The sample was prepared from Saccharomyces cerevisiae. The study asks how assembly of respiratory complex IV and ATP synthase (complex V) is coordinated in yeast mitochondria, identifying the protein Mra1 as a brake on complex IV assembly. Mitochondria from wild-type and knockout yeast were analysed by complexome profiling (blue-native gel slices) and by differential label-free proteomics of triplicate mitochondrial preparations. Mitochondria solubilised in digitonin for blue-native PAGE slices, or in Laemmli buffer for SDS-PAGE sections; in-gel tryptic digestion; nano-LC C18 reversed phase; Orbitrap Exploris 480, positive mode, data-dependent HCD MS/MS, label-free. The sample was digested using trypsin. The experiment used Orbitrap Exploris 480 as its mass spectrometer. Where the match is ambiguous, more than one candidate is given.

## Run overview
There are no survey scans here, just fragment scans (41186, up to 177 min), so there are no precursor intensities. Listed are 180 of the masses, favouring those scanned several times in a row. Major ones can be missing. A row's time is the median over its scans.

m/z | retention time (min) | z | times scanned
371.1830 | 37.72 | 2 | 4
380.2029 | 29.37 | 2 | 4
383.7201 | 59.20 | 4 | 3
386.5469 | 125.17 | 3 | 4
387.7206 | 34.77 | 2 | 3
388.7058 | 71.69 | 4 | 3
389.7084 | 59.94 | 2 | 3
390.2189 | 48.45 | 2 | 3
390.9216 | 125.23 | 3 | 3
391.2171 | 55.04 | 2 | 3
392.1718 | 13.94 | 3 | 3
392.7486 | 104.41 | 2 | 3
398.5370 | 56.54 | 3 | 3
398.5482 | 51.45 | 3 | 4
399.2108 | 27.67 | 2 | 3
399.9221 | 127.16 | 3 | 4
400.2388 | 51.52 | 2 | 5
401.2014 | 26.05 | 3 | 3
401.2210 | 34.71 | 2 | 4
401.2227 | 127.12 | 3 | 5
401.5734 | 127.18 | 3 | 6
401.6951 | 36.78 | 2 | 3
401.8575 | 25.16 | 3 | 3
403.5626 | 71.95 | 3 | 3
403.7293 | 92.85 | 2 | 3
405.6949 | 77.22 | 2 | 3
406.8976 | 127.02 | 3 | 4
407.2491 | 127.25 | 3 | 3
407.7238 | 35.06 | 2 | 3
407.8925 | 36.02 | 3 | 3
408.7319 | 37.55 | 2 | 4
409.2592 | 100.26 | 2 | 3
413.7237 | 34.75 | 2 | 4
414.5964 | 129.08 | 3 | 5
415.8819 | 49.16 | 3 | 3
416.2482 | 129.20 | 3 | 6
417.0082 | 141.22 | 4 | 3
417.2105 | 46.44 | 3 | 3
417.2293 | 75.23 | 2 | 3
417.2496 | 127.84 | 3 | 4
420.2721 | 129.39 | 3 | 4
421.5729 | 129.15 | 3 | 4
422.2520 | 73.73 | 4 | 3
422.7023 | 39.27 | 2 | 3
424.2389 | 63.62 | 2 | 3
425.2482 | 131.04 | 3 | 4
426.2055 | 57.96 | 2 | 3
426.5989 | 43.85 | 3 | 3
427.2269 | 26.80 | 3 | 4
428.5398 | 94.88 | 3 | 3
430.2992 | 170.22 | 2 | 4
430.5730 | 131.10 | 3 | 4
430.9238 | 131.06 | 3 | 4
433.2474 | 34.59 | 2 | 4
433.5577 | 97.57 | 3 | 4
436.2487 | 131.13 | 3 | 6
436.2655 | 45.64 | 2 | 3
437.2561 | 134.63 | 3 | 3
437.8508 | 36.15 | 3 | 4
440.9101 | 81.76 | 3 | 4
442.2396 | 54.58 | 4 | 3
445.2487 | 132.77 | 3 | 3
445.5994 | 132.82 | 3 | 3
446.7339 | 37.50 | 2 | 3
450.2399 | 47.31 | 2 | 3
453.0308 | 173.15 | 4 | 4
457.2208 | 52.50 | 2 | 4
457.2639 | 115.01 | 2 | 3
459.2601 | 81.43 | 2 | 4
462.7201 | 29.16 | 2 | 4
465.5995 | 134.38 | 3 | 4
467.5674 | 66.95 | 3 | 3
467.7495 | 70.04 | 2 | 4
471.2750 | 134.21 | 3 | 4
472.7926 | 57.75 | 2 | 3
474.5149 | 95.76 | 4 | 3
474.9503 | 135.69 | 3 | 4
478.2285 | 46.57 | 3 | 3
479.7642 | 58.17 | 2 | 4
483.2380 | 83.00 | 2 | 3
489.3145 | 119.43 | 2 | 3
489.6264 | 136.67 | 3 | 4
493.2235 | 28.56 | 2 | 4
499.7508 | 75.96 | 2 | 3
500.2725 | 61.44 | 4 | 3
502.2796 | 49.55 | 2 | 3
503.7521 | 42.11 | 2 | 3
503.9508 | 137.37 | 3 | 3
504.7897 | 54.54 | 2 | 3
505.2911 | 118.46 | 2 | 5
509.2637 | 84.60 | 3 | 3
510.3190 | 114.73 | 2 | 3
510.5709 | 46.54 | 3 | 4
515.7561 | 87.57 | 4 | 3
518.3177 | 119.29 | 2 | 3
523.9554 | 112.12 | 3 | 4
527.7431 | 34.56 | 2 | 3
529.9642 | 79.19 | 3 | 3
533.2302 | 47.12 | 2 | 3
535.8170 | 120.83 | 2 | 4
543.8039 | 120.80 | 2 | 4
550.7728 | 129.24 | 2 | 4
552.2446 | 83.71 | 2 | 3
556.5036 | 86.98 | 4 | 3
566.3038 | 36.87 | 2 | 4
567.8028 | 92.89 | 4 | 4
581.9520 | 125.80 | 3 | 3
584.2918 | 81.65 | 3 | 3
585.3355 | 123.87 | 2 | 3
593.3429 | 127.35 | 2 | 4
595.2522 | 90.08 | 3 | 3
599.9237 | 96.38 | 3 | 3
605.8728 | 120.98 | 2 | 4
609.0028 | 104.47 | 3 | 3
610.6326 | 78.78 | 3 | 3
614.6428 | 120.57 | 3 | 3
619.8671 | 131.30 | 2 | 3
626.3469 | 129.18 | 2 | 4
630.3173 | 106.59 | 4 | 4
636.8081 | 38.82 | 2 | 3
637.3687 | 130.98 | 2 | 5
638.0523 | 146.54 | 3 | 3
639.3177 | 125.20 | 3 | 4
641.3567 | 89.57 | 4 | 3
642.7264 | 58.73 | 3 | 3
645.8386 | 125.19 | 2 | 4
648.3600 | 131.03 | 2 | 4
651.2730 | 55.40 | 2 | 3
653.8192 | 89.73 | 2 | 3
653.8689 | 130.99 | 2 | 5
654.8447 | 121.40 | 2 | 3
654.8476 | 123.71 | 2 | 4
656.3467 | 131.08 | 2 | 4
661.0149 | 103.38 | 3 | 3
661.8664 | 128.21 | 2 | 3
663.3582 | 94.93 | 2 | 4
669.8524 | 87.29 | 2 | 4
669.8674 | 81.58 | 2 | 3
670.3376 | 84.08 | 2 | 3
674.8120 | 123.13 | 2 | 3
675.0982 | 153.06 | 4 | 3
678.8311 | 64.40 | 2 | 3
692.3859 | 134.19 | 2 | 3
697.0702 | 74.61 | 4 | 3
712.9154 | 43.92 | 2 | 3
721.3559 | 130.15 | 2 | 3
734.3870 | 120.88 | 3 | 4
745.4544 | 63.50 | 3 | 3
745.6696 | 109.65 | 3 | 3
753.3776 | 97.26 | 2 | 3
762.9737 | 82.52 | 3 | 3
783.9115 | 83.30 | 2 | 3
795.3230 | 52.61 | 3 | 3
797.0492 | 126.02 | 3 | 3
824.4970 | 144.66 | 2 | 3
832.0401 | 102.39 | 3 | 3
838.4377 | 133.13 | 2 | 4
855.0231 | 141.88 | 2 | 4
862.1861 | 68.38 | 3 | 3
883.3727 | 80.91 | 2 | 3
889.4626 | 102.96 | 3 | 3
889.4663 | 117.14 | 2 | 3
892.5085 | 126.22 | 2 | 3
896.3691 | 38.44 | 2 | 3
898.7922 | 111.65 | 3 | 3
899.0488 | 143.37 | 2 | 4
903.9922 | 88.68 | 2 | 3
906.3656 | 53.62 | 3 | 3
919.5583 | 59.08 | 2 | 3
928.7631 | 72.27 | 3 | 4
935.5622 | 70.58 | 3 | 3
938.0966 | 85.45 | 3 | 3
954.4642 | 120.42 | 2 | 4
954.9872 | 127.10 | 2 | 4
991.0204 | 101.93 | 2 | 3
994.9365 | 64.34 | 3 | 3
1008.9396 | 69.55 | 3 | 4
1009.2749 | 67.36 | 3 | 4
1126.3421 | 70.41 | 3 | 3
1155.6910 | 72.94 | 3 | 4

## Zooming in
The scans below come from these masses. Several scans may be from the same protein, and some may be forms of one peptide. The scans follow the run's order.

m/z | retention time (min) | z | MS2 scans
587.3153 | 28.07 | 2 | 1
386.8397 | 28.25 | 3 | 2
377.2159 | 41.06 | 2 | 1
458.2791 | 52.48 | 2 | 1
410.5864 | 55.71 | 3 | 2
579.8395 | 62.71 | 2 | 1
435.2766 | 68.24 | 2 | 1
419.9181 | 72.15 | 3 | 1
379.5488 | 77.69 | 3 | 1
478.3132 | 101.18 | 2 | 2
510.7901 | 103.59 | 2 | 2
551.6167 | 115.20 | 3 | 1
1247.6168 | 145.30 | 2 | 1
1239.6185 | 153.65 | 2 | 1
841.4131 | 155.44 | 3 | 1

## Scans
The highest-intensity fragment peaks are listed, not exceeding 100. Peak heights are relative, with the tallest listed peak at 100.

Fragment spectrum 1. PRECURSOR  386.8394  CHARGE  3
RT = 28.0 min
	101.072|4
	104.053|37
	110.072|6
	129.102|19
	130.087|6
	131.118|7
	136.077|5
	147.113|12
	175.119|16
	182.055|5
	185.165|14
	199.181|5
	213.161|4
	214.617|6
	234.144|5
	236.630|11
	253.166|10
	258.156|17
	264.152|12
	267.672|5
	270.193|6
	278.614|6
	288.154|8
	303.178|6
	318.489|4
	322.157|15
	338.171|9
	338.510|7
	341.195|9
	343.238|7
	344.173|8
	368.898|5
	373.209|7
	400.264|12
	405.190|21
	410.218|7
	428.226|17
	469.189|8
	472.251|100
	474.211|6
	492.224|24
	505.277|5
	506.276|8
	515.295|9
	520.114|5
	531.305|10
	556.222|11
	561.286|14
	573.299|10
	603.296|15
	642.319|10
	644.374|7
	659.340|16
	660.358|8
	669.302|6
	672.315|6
Peak assignments: y1 +R = 175.119, y2 +M[+15.9949] = 322.157, y3 +M[+15.9949] = 469.189, y4 +S = 556.222, y4^2+ = 278.614, b2 +IR = 270.193, b4 +SD = 472.251, b4^2+ = 236.630, b5 +M = 603.296, y2-CH4SO = 258.156, y3-CH4SO = 405.190, y4-CH4SO = 492.224, b2-NH3 = 253.166, b6-H2O = 672.315, imm M = 104.053
Putative peptide: IRSDMSM[+15.9949]M[+15.9949]R - 99%

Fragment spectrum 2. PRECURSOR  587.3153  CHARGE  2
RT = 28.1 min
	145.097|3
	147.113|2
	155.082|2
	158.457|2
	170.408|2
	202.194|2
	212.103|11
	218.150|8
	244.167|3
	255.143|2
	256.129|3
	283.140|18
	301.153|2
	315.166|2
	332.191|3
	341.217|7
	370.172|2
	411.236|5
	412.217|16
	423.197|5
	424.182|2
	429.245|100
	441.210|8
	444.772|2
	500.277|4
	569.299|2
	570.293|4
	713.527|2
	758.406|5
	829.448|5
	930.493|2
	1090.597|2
Peak assignments: y1 +K = 147.113, y2 +A = 218.150, y3 +N = 332.191, y4 +P = 429.245, b3 +LNS = 315.166, y4-H2O = 411.236, y4-NH3 = 412.217, internal PN = 212.103, internal PNA = 283.140
Putative peptide: LNSM[+15.9949]GLIPNAK - 55%

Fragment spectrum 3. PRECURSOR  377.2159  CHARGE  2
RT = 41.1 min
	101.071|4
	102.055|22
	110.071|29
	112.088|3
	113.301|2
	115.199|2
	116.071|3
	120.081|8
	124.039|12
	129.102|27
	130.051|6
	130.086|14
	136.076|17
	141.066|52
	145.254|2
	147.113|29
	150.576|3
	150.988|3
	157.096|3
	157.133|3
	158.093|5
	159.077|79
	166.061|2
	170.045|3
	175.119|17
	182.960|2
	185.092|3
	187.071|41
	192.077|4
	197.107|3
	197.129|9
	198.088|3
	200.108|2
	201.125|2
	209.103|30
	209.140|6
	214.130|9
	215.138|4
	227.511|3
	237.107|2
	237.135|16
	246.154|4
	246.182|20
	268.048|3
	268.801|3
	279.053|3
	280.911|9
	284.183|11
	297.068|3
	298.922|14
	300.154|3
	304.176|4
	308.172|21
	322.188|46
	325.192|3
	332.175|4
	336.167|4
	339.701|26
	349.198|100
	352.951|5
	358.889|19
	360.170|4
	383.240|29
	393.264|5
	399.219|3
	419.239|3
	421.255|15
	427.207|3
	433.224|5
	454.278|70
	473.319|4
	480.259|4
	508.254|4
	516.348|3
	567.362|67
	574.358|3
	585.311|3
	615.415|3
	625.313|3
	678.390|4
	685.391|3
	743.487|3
Peak assignments: y1 +K = 147.113, y2 +V = 246.182, y3 +H = 383.240, y4 +A = 454.278, y5 +I = 567.362, y5^2+ = 284.183, b2 +GE = 187.071, b3 +I = 300.154, b5 +AH = 508.254, y1-H2O = 129.102, y1-NH3 = 130.086, y6-H2O = 678.390, y6-H2O^2+ = 339.701, a2 = 159.077, a5 = 480.259, internal AH = 209.103, internal HV-CO = 209.140, internal HV = 237.135, internal AHV = 308.172, internal IAH = 322.188, internal IAHV = 421.255, imm E = 102.055, imm H = 110.071
Putative peptide: GEIAHVK - 95%

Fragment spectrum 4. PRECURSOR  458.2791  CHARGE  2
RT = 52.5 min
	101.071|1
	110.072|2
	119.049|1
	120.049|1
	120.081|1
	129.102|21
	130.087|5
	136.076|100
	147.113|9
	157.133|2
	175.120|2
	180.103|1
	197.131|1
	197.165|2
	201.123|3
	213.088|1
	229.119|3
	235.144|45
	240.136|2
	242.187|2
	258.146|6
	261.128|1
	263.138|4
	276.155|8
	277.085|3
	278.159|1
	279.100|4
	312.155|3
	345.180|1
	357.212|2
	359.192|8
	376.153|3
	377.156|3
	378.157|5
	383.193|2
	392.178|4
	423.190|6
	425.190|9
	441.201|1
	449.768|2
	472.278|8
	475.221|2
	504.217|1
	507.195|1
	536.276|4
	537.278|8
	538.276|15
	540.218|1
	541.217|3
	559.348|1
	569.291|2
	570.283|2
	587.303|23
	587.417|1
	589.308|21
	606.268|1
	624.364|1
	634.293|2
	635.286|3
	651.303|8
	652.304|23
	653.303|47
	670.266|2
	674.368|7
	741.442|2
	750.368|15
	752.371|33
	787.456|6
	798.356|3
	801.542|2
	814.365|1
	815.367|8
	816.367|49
Peak assignments: y1 +K = 147.113, y5 = 559.348, y6 +D = 674.368, y7 +I = 787.456, b2 +KI = 242.187, b3 +D = 357.212, y1-H2O = 129.102, y1-NH3 = 130.087, precursor-NH3^2+ = 449.768
Putative peptide: KIDAIT[+27.9949]VK - 20%; alternatively KIDAITVK[+27.9949] - 10%
Positional isomers that this scan does not fully resolve.

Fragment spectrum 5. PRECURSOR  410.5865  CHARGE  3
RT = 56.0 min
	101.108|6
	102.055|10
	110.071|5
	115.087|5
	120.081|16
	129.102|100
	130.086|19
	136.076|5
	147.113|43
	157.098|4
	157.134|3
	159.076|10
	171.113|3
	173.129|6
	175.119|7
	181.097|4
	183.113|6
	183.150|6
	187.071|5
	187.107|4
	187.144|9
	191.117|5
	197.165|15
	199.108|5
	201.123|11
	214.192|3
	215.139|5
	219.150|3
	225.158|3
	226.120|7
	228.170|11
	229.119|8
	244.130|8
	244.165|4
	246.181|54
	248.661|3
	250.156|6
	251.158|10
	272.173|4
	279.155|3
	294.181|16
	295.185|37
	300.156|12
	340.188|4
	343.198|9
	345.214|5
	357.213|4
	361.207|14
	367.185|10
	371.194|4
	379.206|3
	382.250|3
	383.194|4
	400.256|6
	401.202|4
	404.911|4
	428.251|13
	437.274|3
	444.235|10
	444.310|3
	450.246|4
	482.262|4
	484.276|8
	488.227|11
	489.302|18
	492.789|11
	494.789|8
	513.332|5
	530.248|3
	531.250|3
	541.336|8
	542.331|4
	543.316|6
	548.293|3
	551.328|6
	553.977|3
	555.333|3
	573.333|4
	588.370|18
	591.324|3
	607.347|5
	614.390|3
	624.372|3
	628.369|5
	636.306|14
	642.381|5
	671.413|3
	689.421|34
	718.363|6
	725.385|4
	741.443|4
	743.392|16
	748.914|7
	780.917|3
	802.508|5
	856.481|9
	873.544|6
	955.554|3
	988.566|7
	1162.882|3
Peak assignments: y1 +K = 147.113, y2 +V = 246.181, y3 +D = 361.207, y4 +K = 489.302, y5 +V = 588.370, y6 +T = 689.421, y6^2+ = 345.214, y7 +I = 802.508, y8 +A = 873.544, y8^2+ = 437.274, y9 +D = 988.566, y9^2+ = 494.789, y10^2+ +I = 551.328, b3 +KID = 357.213, b4 +A = 428.251, b5 +I = 541.336, b6 +T = 642.381, b7 +V = 741.443, b9^2+ +KD = 492.789, b10^2+ +V = 542.331, y1-H2O = 129.102, y1-NH3 = 130.086, y2-H2O = 228.170, y3-H2O = 343.198, y6-H2O = 671.413, b2-NH3 = 225.158, b3-NH3 = 340.188, b6-H2O = 624.372, b9-NH3^2+ = 484.276, a1 = 101.108, a2 = 214.192, a4 = 400.256, a6 = 614.390, precursor-NH3^3+ = 404.911, internal IDA = 300.156, internal DAIT = 401.202
Putative peptide: KIDAITVKDVK - 99%

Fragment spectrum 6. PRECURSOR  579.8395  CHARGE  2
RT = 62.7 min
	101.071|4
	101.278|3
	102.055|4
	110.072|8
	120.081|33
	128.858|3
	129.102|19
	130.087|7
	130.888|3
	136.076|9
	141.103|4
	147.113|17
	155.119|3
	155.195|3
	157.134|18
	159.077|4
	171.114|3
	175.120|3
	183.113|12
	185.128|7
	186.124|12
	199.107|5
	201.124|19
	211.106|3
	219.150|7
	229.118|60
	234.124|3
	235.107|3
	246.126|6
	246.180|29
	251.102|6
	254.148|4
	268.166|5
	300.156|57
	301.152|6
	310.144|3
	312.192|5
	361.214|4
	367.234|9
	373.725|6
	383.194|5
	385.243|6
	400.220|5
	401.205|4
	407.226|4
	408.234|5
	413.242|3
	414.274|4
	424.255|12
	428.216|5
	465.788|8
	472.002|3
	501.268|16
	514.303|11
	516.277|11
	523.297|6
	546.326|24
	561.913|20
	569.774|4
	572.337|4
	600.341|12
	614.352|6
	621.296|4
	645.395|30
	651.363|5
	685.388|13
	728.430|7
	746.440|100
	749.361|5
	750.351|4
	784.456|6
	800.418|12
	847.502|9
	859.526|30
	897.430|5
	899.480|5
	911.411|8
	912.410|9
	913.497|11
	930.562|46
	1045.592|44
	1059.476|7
Relative to scan 5, the neutral mass is about 71.07 Da lighter. Shared peaks include that scan's y1, y2 and y3.
Peak assignments: y1 +K = 147.113, y2 +V = 246.180, y3 +D = 361.214, y4 +K[+57.0215] = 546.326, y5 +V = 645.395, y6 +T = 746.440, y6^2+ = 373.725, y7 +I = 859.526, y8 +A = 930.562, y8^2+ = 465.788, y9 +D = 1045.592, y9^2+ = 523.297, b2 +ID = 229.118, b3 +A = 300.156, b4 +I = 413.242, b8 = 913.497, y1-H2O = 129.102, y1-NH3 = 130.087, y6-H2O = 728.430, b2-H2O = 211.106, a2 = 201.124, a4 = 385.243, internal AI-CO = 157.134, internal AI = 185.128, internal K[+57.0215]D = 301.152, internal VK[+57.0215]D = 400.220, internal DAIT = 401.205, internal TVK[+57.0215]D = 501.268
Putative peptide: IDAITVK[+57.0215]DVK - 50%; alternatively IDAITVKD[+57.0215]VK - 25%
Positional isomers that this scan does not fully resolve.

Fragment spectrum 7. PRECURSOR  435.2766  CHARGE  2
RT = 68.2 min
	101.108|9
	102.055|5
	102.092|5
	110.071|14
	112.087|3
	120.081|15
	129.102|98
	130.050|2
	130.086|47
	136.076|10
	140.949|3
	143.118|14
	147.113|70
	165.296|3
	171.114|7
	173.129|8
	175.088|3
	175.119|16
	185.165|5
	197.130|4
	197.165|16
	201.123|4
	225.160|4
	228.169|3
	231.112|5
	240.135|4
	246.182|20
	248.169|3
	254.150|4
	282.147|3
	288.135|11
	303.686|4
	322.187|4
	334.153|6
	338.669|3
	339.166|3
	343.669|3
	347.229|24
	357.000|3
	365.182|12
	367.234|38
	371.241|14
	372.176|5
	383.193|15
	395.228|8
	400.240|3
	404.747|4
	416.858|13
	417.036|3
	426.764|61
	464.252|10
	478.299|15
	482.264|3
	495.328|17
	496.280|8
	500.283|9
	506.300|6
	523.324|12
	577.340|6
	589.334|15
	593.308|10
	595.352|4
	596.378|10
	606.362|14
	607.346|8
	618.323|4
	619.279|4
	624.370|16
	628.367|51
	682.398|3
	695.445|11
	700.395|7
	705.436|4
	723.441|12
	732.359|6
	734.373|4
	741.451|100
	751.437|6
Relative to scan 5, this peptide measures about 360.20 Da lighter. Shared peaks include scan 5's y1 and y2. Shifted by that mass: that scan's y9 to 628.367 (y6 here).
Peak assignments: y1 +K = 147.113, y2 +V = 246.182, y3 +T = 347.229, y6 +D[-18.0106]AI = 628.367, y7 +I = 741.451, b5 = 523.324, b6 +T = 624.370, b7 +V = 723.441, y1-H2O = 129.102, y1-NH3 = 130.086, y2-H2O = 228.169, b2-NH3 = 225.160, b5-NH3 = 506.300, b6-H2O = 606.362, b6-NH3 = 607.346, b6-H2O^2+ = 303.686, b7-H2O = 705.436, a1 = 101.108, a5 = 495.328, a6 = 596.378, a7 = 695.445, precursor-NH3^2+ = 426.764, internal TV-CO = 173.129, internal TV = 201.123, internal ID[-18.0106]A = 282.147, internal D[-18.0106]AIT = 383.193, internal ID[-18.0106]AI = 395.228
Putative peptide: KID[-18.0106]AITVK - 85%

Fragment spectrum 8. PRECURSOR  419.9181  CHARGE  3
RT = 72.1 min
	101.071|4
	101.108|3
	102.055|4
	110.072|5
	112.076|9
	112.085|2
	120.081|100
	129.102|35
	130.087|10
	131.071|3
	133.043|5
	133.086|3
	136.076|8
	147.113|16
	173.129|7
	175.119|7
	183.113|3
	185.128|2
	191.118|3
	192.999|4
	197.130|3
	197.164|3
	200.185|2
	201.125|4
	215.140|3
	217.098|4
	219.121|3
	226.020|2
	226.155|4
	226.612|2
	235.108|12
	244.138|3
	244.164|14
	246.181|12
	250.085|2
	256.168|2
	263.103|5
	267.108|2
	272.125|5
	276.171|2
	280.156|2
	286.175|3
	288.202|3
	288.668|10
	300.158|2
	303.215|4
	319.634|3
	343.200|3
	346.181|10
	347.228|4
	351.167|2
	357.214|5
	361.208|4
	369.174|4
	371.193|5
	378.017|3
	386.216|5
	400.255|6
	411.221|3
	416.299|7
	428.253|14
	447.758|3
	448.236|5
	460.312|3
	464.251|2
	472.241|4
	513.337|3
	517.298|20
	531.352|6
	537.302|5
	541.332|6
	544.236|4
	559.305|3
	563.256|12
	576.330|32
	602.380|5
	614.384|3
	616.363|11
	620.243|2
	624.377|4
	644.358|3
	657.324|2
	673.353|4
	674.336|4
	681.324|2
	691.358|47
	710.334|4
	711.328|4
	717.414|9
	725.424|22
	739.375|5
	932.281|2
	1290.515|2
Against scan 5, this peptide measures about 27.99 Da heavier. Shared peaks include that scan's b3, b4, b5, y1, y2 and y3. Moved by the same mass: that scan's y4 to 517.298, y5 to 616.363, y6 to 717.414.
Peak assignments: y1 +K = 147.113, y2 +V = 246.181, y3 +D = 361.208, y4 +K[+27.9949] = 517.298, y5 +V = 616.363, y6 +T = 717.414, b3 +KID = 357.214, b4 +A = 428.253, b5 +I = 541.332, y1-H2O = 129.102, y1-NH3 = 130.087, y3-H2O = 343.200, b4-NH3 = 411.221, b6-H2O = 624.377, a1 = 101.108, a4 = 400.255, a5 = 513.337
Putative peptide: KIDAITVK[+27.9949]DVK - 90%

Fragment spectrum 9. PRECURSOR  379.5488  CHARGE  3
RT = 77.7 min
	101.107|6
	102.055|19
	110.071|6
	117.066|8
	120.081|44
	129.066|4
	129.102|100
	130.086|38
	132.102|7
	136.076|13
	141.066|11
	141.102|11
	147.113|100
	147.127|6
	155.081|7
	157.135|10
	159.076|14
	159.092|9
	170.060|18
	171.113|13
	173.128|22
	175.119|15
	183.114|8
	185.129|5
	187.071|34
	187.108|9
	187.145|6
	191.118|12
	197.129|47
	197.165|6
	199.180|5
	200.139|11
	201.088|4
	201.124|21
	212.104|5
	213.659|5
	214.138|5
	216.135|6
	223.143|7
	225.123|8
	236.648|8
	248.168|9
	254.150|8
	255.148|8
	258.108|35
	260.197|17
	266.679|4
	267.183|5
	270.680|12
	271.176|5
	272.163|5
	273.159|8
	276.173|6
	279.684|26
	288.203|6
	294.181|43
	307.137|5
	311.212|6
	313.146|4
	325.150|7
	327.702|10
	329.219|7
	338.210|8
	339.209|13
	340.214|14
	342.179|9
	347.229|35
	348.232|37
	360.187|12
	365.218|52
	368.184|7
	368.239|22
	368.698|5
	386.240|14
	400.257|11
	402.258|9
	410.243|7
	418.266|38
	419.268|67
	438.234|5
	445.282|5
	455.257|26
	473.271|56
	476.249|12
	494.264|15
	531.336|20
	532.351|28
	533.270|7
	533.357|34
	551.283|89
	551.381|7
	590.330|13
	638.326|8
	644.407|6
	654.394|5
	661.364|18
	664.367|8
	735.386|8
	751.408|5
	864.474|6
Peak assignments: y1 +K = 147.113, y2 +F = 294.181, y3 +A = 365.218, y3^2+ = 183.114, y4 +E = 494.264, y5 +G = 551.283, y6 +L = 664.367, y7 +S = 751.408, y8 +L = 864.474, b3 +GSK = 273.159, b4 +L = 386.240, b5 +S = 473.271, y1-H2O = 129.102, y1-NH3 = 130.086, y2-H2O = 276.173, y4-H2O = 476.249, y5-H2O = 533.270, b3-H2O = 255.148, b5-H2O = 455.257, a2 = 117.066, internal GEA = 258.108, internal SKL = 329.219, imm K = 101.107, imm E = 102.055, imm F = 120.081
Putative peptide: GSKLSLGEAFK - 99%

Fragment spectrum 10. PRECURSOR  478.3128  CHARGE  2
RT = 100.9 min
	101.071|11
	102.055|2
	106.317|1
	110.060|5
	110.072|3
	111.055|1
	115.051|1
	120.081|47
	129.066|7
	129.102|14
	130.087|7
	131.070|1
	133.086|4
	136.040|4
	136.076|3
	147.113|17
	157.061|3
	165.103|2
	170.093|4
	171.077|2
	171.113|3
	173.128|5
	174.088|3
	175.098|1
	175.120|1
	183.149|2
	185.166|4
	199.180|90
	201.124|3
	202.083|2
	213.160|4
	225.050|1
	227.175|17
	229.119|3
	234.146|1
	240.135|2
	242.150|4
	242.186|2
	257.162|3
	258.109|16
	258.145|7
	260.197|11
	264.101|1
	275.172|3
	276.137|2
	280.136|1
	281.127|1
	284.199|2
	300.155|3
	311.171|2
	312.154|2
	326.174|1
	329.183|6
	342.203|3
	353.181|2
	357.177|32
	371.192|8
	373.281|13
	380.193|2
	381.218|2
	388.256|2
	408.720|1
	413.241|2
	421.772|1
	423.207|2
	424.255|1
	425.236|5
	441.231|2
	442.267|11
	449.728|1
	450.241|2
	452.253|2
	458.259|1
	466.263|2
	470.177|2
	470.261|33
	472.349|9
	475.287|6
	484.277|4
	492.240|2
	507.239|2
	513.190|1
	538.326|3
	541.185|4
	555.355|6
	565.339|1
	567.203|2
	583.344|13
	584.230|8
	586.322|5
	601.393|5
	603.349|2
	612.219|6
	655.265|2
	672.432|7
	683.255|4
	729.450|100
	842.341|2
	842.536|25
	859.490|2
Peak assignments: y1 +K = 147.113, y2 +I = 260.197, y3 +L = 373.281, y4 +V = 472.349, y5 +E = 601.393, y6 +A = 672.432, y7 +G = 729.450, y8 +L = 842.536, y8^2+ = 421.772, b2 +LL = 227.175, b3 +G = 284.199, b5 +AE = 484.277, b6 +V = 583.344, y1-H2O = 129.102, y1-NH3 = 130.087, y2-H2O = 242.186, b5-H2O = 466.263, b6-H2O = 565.339, a2 = 199.180, internal GA-CO = 101.071, internal GA = 129.066, internal LG = 171.113, internal VL-CO = 185.166, internal EV-CO = 201.124, internal VL = 213.160, internal EV = 229.119, internal LGA = 242.150, internal GAE = 258.109, internal AEV = 300.155, internal EVL = 342.203, internal GAEV = 357.177, internal LGAE = 371.192, internal AEVL = 413.241, imm E = 102.055
Putative peptide: LLGAEVLIK - 99%

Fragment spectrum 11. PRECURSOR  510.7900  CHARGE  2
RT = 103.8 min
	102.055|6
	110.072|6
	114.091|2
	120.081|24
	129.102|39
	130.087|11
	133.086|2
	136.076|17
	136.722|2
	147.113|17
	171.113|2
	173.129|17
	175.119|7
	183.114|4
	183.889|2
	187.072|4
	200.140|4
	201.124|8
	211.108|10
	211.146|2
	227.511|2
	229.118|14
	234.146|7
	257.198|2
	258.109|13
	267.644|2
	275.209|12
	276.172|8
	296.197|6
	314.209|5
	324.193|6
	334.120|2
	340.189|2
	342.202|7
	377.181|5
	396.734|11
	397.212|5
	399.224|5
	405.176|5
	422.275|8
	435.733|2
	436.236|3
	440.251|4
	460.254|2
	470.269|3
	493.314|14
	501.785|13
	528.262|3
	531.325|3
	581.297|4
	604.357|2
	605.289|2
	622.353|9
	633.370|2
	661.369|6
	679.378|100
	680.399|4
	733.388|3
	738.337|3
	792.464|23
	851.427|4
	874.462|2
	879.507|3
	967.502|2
Peak assignments: y1 +K = 147.113, y2 +K = 275.209, y3 +F = 422.275, y4 +A = 493.314, y5 +E = 622.353, y6 +G = 679.378, y6^2+ = 340.189, y7 +L = 792.464, y7^2+ = 396.734, y8 +S = 879.507, y8^2+ = 440.251, b2 +[+27.9949]-LS = 229.118, b3 +L = 342.202, b4 +G = 399.224, b5 +E = 528.262, b8 +AFK = 874.462, y1-H2O = 129.102, y1-NH3 = 130.087, y2-H2O = 257.198, y6-H2O = 661.369, b2-H2O = 211.108, b3-H2O = 324.193, b6-H2O = 581.297, a1 = 114.091, a2 = 201.124, a3 = 314.209, precursor-H2O^2+ = 501.785, internal LG = 171.113, internal GE = 187.072, internal GEA = 258.109, internal FK = 276.172, internal GEAF = 405.176, imm E = 102.055, imm F = 120.081
Putative peptide: [+27.9949]-LSLGEAFKK - 85%

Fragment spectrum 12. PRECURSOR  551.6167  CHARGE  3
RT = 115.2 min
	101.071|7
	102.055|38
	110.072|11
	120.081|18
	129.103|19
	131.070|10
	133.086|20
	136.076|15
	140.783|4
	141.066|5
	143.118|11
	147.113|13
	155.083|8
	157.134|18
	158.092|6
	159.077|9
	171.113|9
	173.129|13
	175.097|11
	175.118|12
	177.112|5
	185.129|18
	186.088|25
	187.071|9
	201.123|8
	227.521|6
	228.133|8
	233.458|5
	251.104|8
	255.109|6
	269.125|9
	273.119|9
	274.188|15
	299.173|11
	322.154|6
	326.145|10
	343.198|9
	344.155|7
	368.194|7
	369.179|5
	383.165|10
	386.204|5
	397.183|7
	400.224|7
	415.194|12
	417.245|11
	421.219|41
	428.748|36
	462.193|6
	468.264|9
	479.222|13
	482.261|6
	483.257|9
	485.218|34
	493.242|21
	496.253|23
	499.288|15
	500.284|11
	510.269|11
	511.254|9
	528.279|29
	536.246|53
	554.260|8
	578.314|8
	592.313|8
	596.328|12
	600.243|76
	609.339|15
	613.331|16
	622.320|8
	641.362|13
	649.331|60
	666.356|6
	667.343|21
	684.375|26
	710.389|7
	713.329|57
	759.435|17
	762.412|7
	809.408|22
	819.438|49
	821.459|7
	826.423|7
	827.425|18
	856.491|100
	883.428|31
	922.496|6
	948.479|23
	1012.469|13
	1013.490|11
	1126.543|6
Peak assignments: y1 +R = 175.118, y2 +M[+15.9949] = 322.154, y3 +Y = 485.218, y4 +D = 600.243, y5 +L = 713.329, y6 +L = 826.423, y7 +G = 883.428, y8 +E = 1012.469, b2 +IA = 185.129, b4 +GT = 343.198, b5 +G = 400.224, b6 +Q = 528.279, b7 +I = 641.362, b9 +EG = 827.425, y1-NH3 = 158.092, y3-CH4SO = 421.219, y4-CH4SO = 536.246, y5-CH4SO = 649.331, y6-CH4SO = 762.412, y7-CH4SO = 819.438, y8-CH4SO = 948.479, b6-H2O = 510.269, b6-NH3 = 511.254, b9-H2O = 809.408, b10-H2O = 922.496, a2 = 157.134, a6 = 500.284, internal GQI = 299.173, internal GTGQ = 344.155, imm Q = 101.071, imm E = 102.055, imm Y = 136.076
Putative peptide: IAGTGQIEGLLDYM[+15.9949]R - 99%

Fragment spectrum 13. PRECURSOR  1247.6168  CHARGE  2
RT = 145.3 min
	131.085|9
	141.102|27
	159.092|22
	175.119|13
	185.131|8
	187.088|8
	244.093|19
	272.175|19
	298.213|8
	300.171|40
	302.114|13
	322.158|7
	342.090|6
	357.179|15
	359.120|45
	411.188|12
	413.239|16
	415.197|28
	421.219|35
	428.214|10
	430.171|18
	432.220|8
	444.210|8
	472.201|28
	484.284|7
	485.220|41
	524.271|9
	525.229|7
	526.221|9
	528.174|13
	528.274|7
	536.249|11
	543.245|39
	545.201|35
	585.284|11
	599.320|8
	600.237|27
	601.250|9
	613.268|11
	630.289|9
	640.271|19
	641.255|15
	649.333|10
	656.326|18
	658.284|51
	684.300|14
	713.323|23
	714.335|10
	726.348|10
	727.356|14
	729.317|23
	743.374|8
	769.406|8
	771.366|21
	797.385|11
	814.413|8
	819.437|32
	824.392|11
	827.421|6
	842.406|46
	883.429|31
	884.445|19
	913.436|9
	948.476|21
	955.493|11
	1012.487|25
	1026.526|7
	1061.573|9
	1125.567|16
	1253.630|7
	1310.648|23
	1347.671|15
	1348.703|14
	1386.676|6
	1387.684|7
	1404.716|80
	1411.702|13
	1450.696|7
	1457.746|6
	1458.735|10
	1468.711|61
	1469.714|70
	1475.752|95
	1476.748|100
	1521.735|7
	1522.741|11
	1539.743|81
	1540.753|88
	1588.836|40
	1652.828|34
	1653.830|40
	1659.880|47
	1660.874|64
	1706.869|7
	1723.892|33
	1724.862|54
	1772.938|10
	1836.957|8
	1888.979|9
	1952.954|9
Relative to scan 12, the neutral mass is about 841.39 Da heavier. Recurring here: that scan's y1, y2, y3, y4, y5, y7 and y8. Shifted by that mass: scan 12's b2 to 1026.526 (b9 here).
Peak assignments: y1 +R = 175.119, y2 +M[+15.9949] = 322.158, y3 +Y = 485.220, y4 +D = 600.237, y5 +L = 713.323, y7 +GL = 883.429, y8 +E = 1012.487, y9 +I = 1125.567, y10 +Q = 1253.630, y11 +G = 1310.648, y12 +T = 1411.702, y13 +G = 1468.711, y14 +A = 1539.743, y15 +I = 1652.828, y16 +A = 1723.892, y17 +I = 1836.957, b2 +LW = 300.171, b3 +D = 415.197, b5 +QD = 658.284, b6 +I = 771.366, b7 +A = 842.406, b8 +I = 955.493, b9 +A = 1026.526, y3-CH4SO = 421.219, y4-CH4SO = 536.249, y5-CH4SO = 649.333, y7-CH4SO = 819.437, y8-CH4SO = 948.476, y13-CH4SO = 1404.716, y13-H2O = 1450.696, y13-NH3^2+ = 726.348, y14-CH4SO = 1475.752, y14-H2O = 1521.735, y14-NH3 = 1522.741, y15-CH4SO = 1588.836, y16-CH4SO = 1659.880, y16-NH3 = 1706.869, b4-NH3 = 526.221, b5-H2O = 640.271, b5-NH3 = 641.255, b7-H2O = 824.392, a2 = 272.175, a5 = 630.289, a6 = 743.374, a7 = 814.413, internal IAI = 298.213, internal QDI = 357.179, internal DQD = 359.120, internal DIAI = 413.239, internal QDIA = 428.214, internal WDQ = 430.171, internal WDQD = 545.201, imm W = 159.092, y13 M+1 = 1469.714, y14-CH4SO M+1 = 1476.748, y14 M+1 = 1540.753, y15 M+1 = 1653.830, y16-CH4SO M+1 = 1660.874
Putative peptide: LWDQDIAIAGTGQIEGLLDYM[+15.9949]R - 99%

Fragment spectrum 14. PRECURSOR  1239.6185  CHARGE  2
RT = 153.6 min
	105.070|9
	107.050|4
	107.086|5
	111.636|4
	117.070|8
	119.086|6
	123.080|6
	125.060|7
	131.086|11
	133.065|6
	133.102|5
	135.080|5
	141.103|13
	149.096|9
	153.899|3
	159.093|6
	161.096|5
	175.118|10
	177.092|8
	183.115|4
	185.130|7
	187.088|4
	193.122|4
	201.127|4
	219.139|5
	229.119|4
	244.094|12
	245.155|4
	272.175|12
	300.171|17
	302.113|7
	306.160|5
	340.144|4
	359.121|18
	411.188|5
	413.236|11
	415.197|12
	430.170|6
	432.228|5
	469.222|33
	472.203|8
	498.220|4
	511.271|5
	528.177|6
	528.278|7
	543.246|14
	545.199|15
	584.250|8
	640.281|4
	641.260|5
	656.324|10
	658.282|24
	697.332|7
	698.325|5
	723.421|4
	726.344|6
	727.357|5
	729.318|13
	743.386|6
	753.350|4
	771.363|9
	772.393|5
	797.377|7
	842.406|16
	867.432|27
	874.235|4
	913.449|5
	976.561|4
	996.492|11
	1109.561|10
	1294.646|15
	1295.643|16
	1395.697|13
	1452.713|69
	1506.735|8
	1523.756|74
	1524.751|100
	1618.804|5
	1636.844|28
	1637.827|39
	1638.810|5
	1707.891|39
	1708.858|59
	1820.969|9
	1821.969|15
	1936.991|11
Against scan 13, this peptide measures about 16.00 Da lighter. The peaks in common include that scan's b2, b3, b5, b6, b7 and y1. Shifted by that mass: scan 13's y2 to 306.160, y3 to 469.222, y4 to 584.250, y5 to 697.332, y7 to 867.432.
Peak assignments: y1 +R = 175.118, y2 +M = 306.160, y3 +Y = 469.222, y4 +D = 584.250, y5 +L = 697.332, y7 +GL = 867.432, y8 +E = 996.492, y9 +I = 1109.561, y11 +GQ = 1294.646, y12 +T = 1395.697, y13 +G = 1452.713, y14 +A = 1523.756, y15 +I = 1636.844, y16 +A = 1707.891, y17 +I = 1820.969, b2 +LW = 300.171, b3 +D = 415.197, b4 +Q = 543.246, b5 +D = 658.282, b6 +I = 771.363, b7 +A = 842.406, y14-NH3 = 1506.735, y15-H2O = 1618.804, b5-H2O = 640.281, b5-NH3 = 641.260, b6-H2O = 753.350, a2 = 272.175, internal IA = 185.130, internal DI = 229.119, internal DQ = 244.094, internal WD = 302.113, internal DQD = 359.121, internal WDQ = 430.170, internal DQDI = 472.203, internal WDQD = 545.199, imm W = 159.093, y11 M+1 = 1295.643, y14 M+1 = 1524.751, y17 M+1 = 1821.969
Putative peptide: LWDQDIAIAGTGQIEGLLDYMR - 99%

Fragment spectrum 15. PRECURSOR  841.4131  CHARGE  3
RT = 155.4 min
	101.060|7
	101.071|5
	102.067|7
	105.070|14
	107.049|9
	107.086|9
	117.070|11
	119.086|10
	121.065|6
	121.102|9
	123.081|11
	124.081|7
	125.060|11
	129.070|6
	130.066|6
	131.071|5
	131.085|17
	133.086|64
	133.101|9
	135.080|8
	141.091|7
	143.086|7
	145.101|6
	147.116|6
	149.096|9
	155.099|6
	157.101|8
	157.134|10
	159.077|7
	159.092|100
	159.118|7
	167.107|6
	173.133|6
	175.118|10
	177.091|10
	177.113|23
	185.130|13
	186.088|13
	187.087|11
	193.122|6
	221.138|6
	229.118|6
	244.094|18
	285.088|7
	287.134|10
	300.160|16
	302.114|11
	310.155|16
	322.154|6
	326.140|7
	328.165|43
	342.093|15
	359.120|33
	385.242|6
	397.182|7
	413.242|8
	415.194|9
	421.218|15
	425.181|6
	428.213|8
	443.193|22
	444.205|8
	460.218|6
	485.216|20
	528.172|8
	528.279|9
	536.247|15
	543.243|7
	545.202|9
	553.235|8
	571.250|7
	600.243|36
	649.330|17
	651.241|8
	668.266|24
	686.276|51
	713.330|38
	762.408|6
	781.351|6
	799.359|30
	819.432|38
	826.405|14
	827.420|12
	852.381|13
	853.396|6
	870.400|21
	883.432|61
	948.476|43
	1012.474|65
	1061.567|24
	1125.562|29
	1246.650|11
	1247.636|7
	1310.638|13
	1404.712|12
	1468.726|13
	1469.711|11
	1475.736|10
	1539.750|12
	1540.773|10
Against scan 13, the neutral mass is about 28.00 Da heavier. Recurring here: scan 13's y3, y4, y5, y7, y8, y9, y11 and y14. Moved by the same mass: that scan's b2 to 328.165, b3 to 443.193, b5 to 686.276, b6 to 799.359, b7 to 870.400.
Peak assignments: y1 +R = 175.118, y2 +M[+15.9949] = 322.154, y3 +Y = 485.216, y4 +D = 600.243, y5 +L = 713.330, y6 +L = 826.405, y7 +G = 883.432, y8 +E = 1012.474, y9 +I = 1125.562, y11 +GQ = 1310.638, y14 +AGT = 1539.750, b2 +[+27.9949]-LW = 328.165, b3 +D = 443.193, b4 +Q = 571.250, b5 +D = 686.276, b6 +I = 799.359, b7 +A = 870.400, y3-CH4SO = 421.218, y4-CH4SO = 536.247, y5-CH4SO = 649.330, y6-CH4SO = 762.408, y7-CH4SO = 819.432, y8-CH4SO = 948.476, y9-CH4SO = 1061.567, y13-CH4SO = 1404.712, y14-CH4SO = 1475.736, b2-H2O = 310.155, b3-H2O = 425.181, b4-H2O = 553.235, b5-H2O = 668.266, b6-H2O = 781.351, b7-H2O = 852.381, a3 = 415.194, internal IA-CO = 157.134, internal GT = 159.077, internal IA = 185.130, internal GQ = 186.088, internal DI = 229.118, internal DQ = 244.094, internal TGQ = 287.134, internal WD = 302.114, internal DQD = 359.120, internal DIAI = 413.242, internal QDIA = 428.213, internal WDQD = 545.202, imm Q = 101.071, imm W = 159.092
Putative peptide: [+27.9949]-LWDQDIAIAGTGQIEGLLDYM[+15.9949]R - 80%

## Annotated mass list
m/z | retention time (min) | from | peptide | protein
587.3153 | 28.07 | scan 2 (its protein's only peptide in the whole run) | LNSM[+15.9949]GLIPNAK (uncertain) | EMC4, if the peptide is right (rests on one peptide)
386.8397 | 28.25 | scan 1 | IRSDMSM[+15.9949]M[+15.9949]R | COR1
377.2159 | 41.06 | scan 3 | GEIAHVK | KRT2 of Homo sapiens (or a close relative), a contaminant
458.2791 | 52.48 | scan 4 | KIDAIT[+27.9949]VK (only a guess) | COR1, if the peptide is right
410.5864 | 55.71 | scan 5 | KIDAITVKDVK | COR1
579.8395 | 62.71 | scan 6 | IDAITVK[+57.0215]DVK (uncertain) | COR1, if the peptide is right
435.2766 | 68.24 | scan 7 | KID[-18.0106]AITVK | COR1
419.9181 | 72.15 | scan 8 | KIDAITVK[+27.9949]DVK | COR1
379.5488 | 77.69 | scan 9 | GSKLSLGEAFK | COR1
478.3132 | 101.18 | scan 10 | LLGAEVLIK | COR1
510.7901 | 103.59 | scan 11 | [+27.9949]-LSLGEAFKK | COR1
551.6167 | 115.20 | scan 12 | IAGTGQIEGLLDYM[+15.9949]R | COR1
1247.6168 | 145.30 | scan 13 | LWDQDIAIAGTGQIEGLLDYM[+15.9949]R | COR1
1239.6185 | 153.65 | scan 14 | LWDQDIAIAGTGQIEGLLDYMR | COR1
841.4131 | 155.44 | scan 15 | [+27.9949]-LWDQDIAIAGTGQIEGLLDYM[+15.9949]R (uncertain) | COR1, if the peptide is right

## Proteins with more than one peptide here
- Scans 1, 5, 7, 8, 9, 10, 11, 12, 13 and 14: 8 peptides of Cytochrome b-c1 complex subunit 1, mitochondrial (COR1, P07256). These scans cover residues 389-419 and 426-456 of its 457 residues. Scans 4, 6 and 15 may belong here too.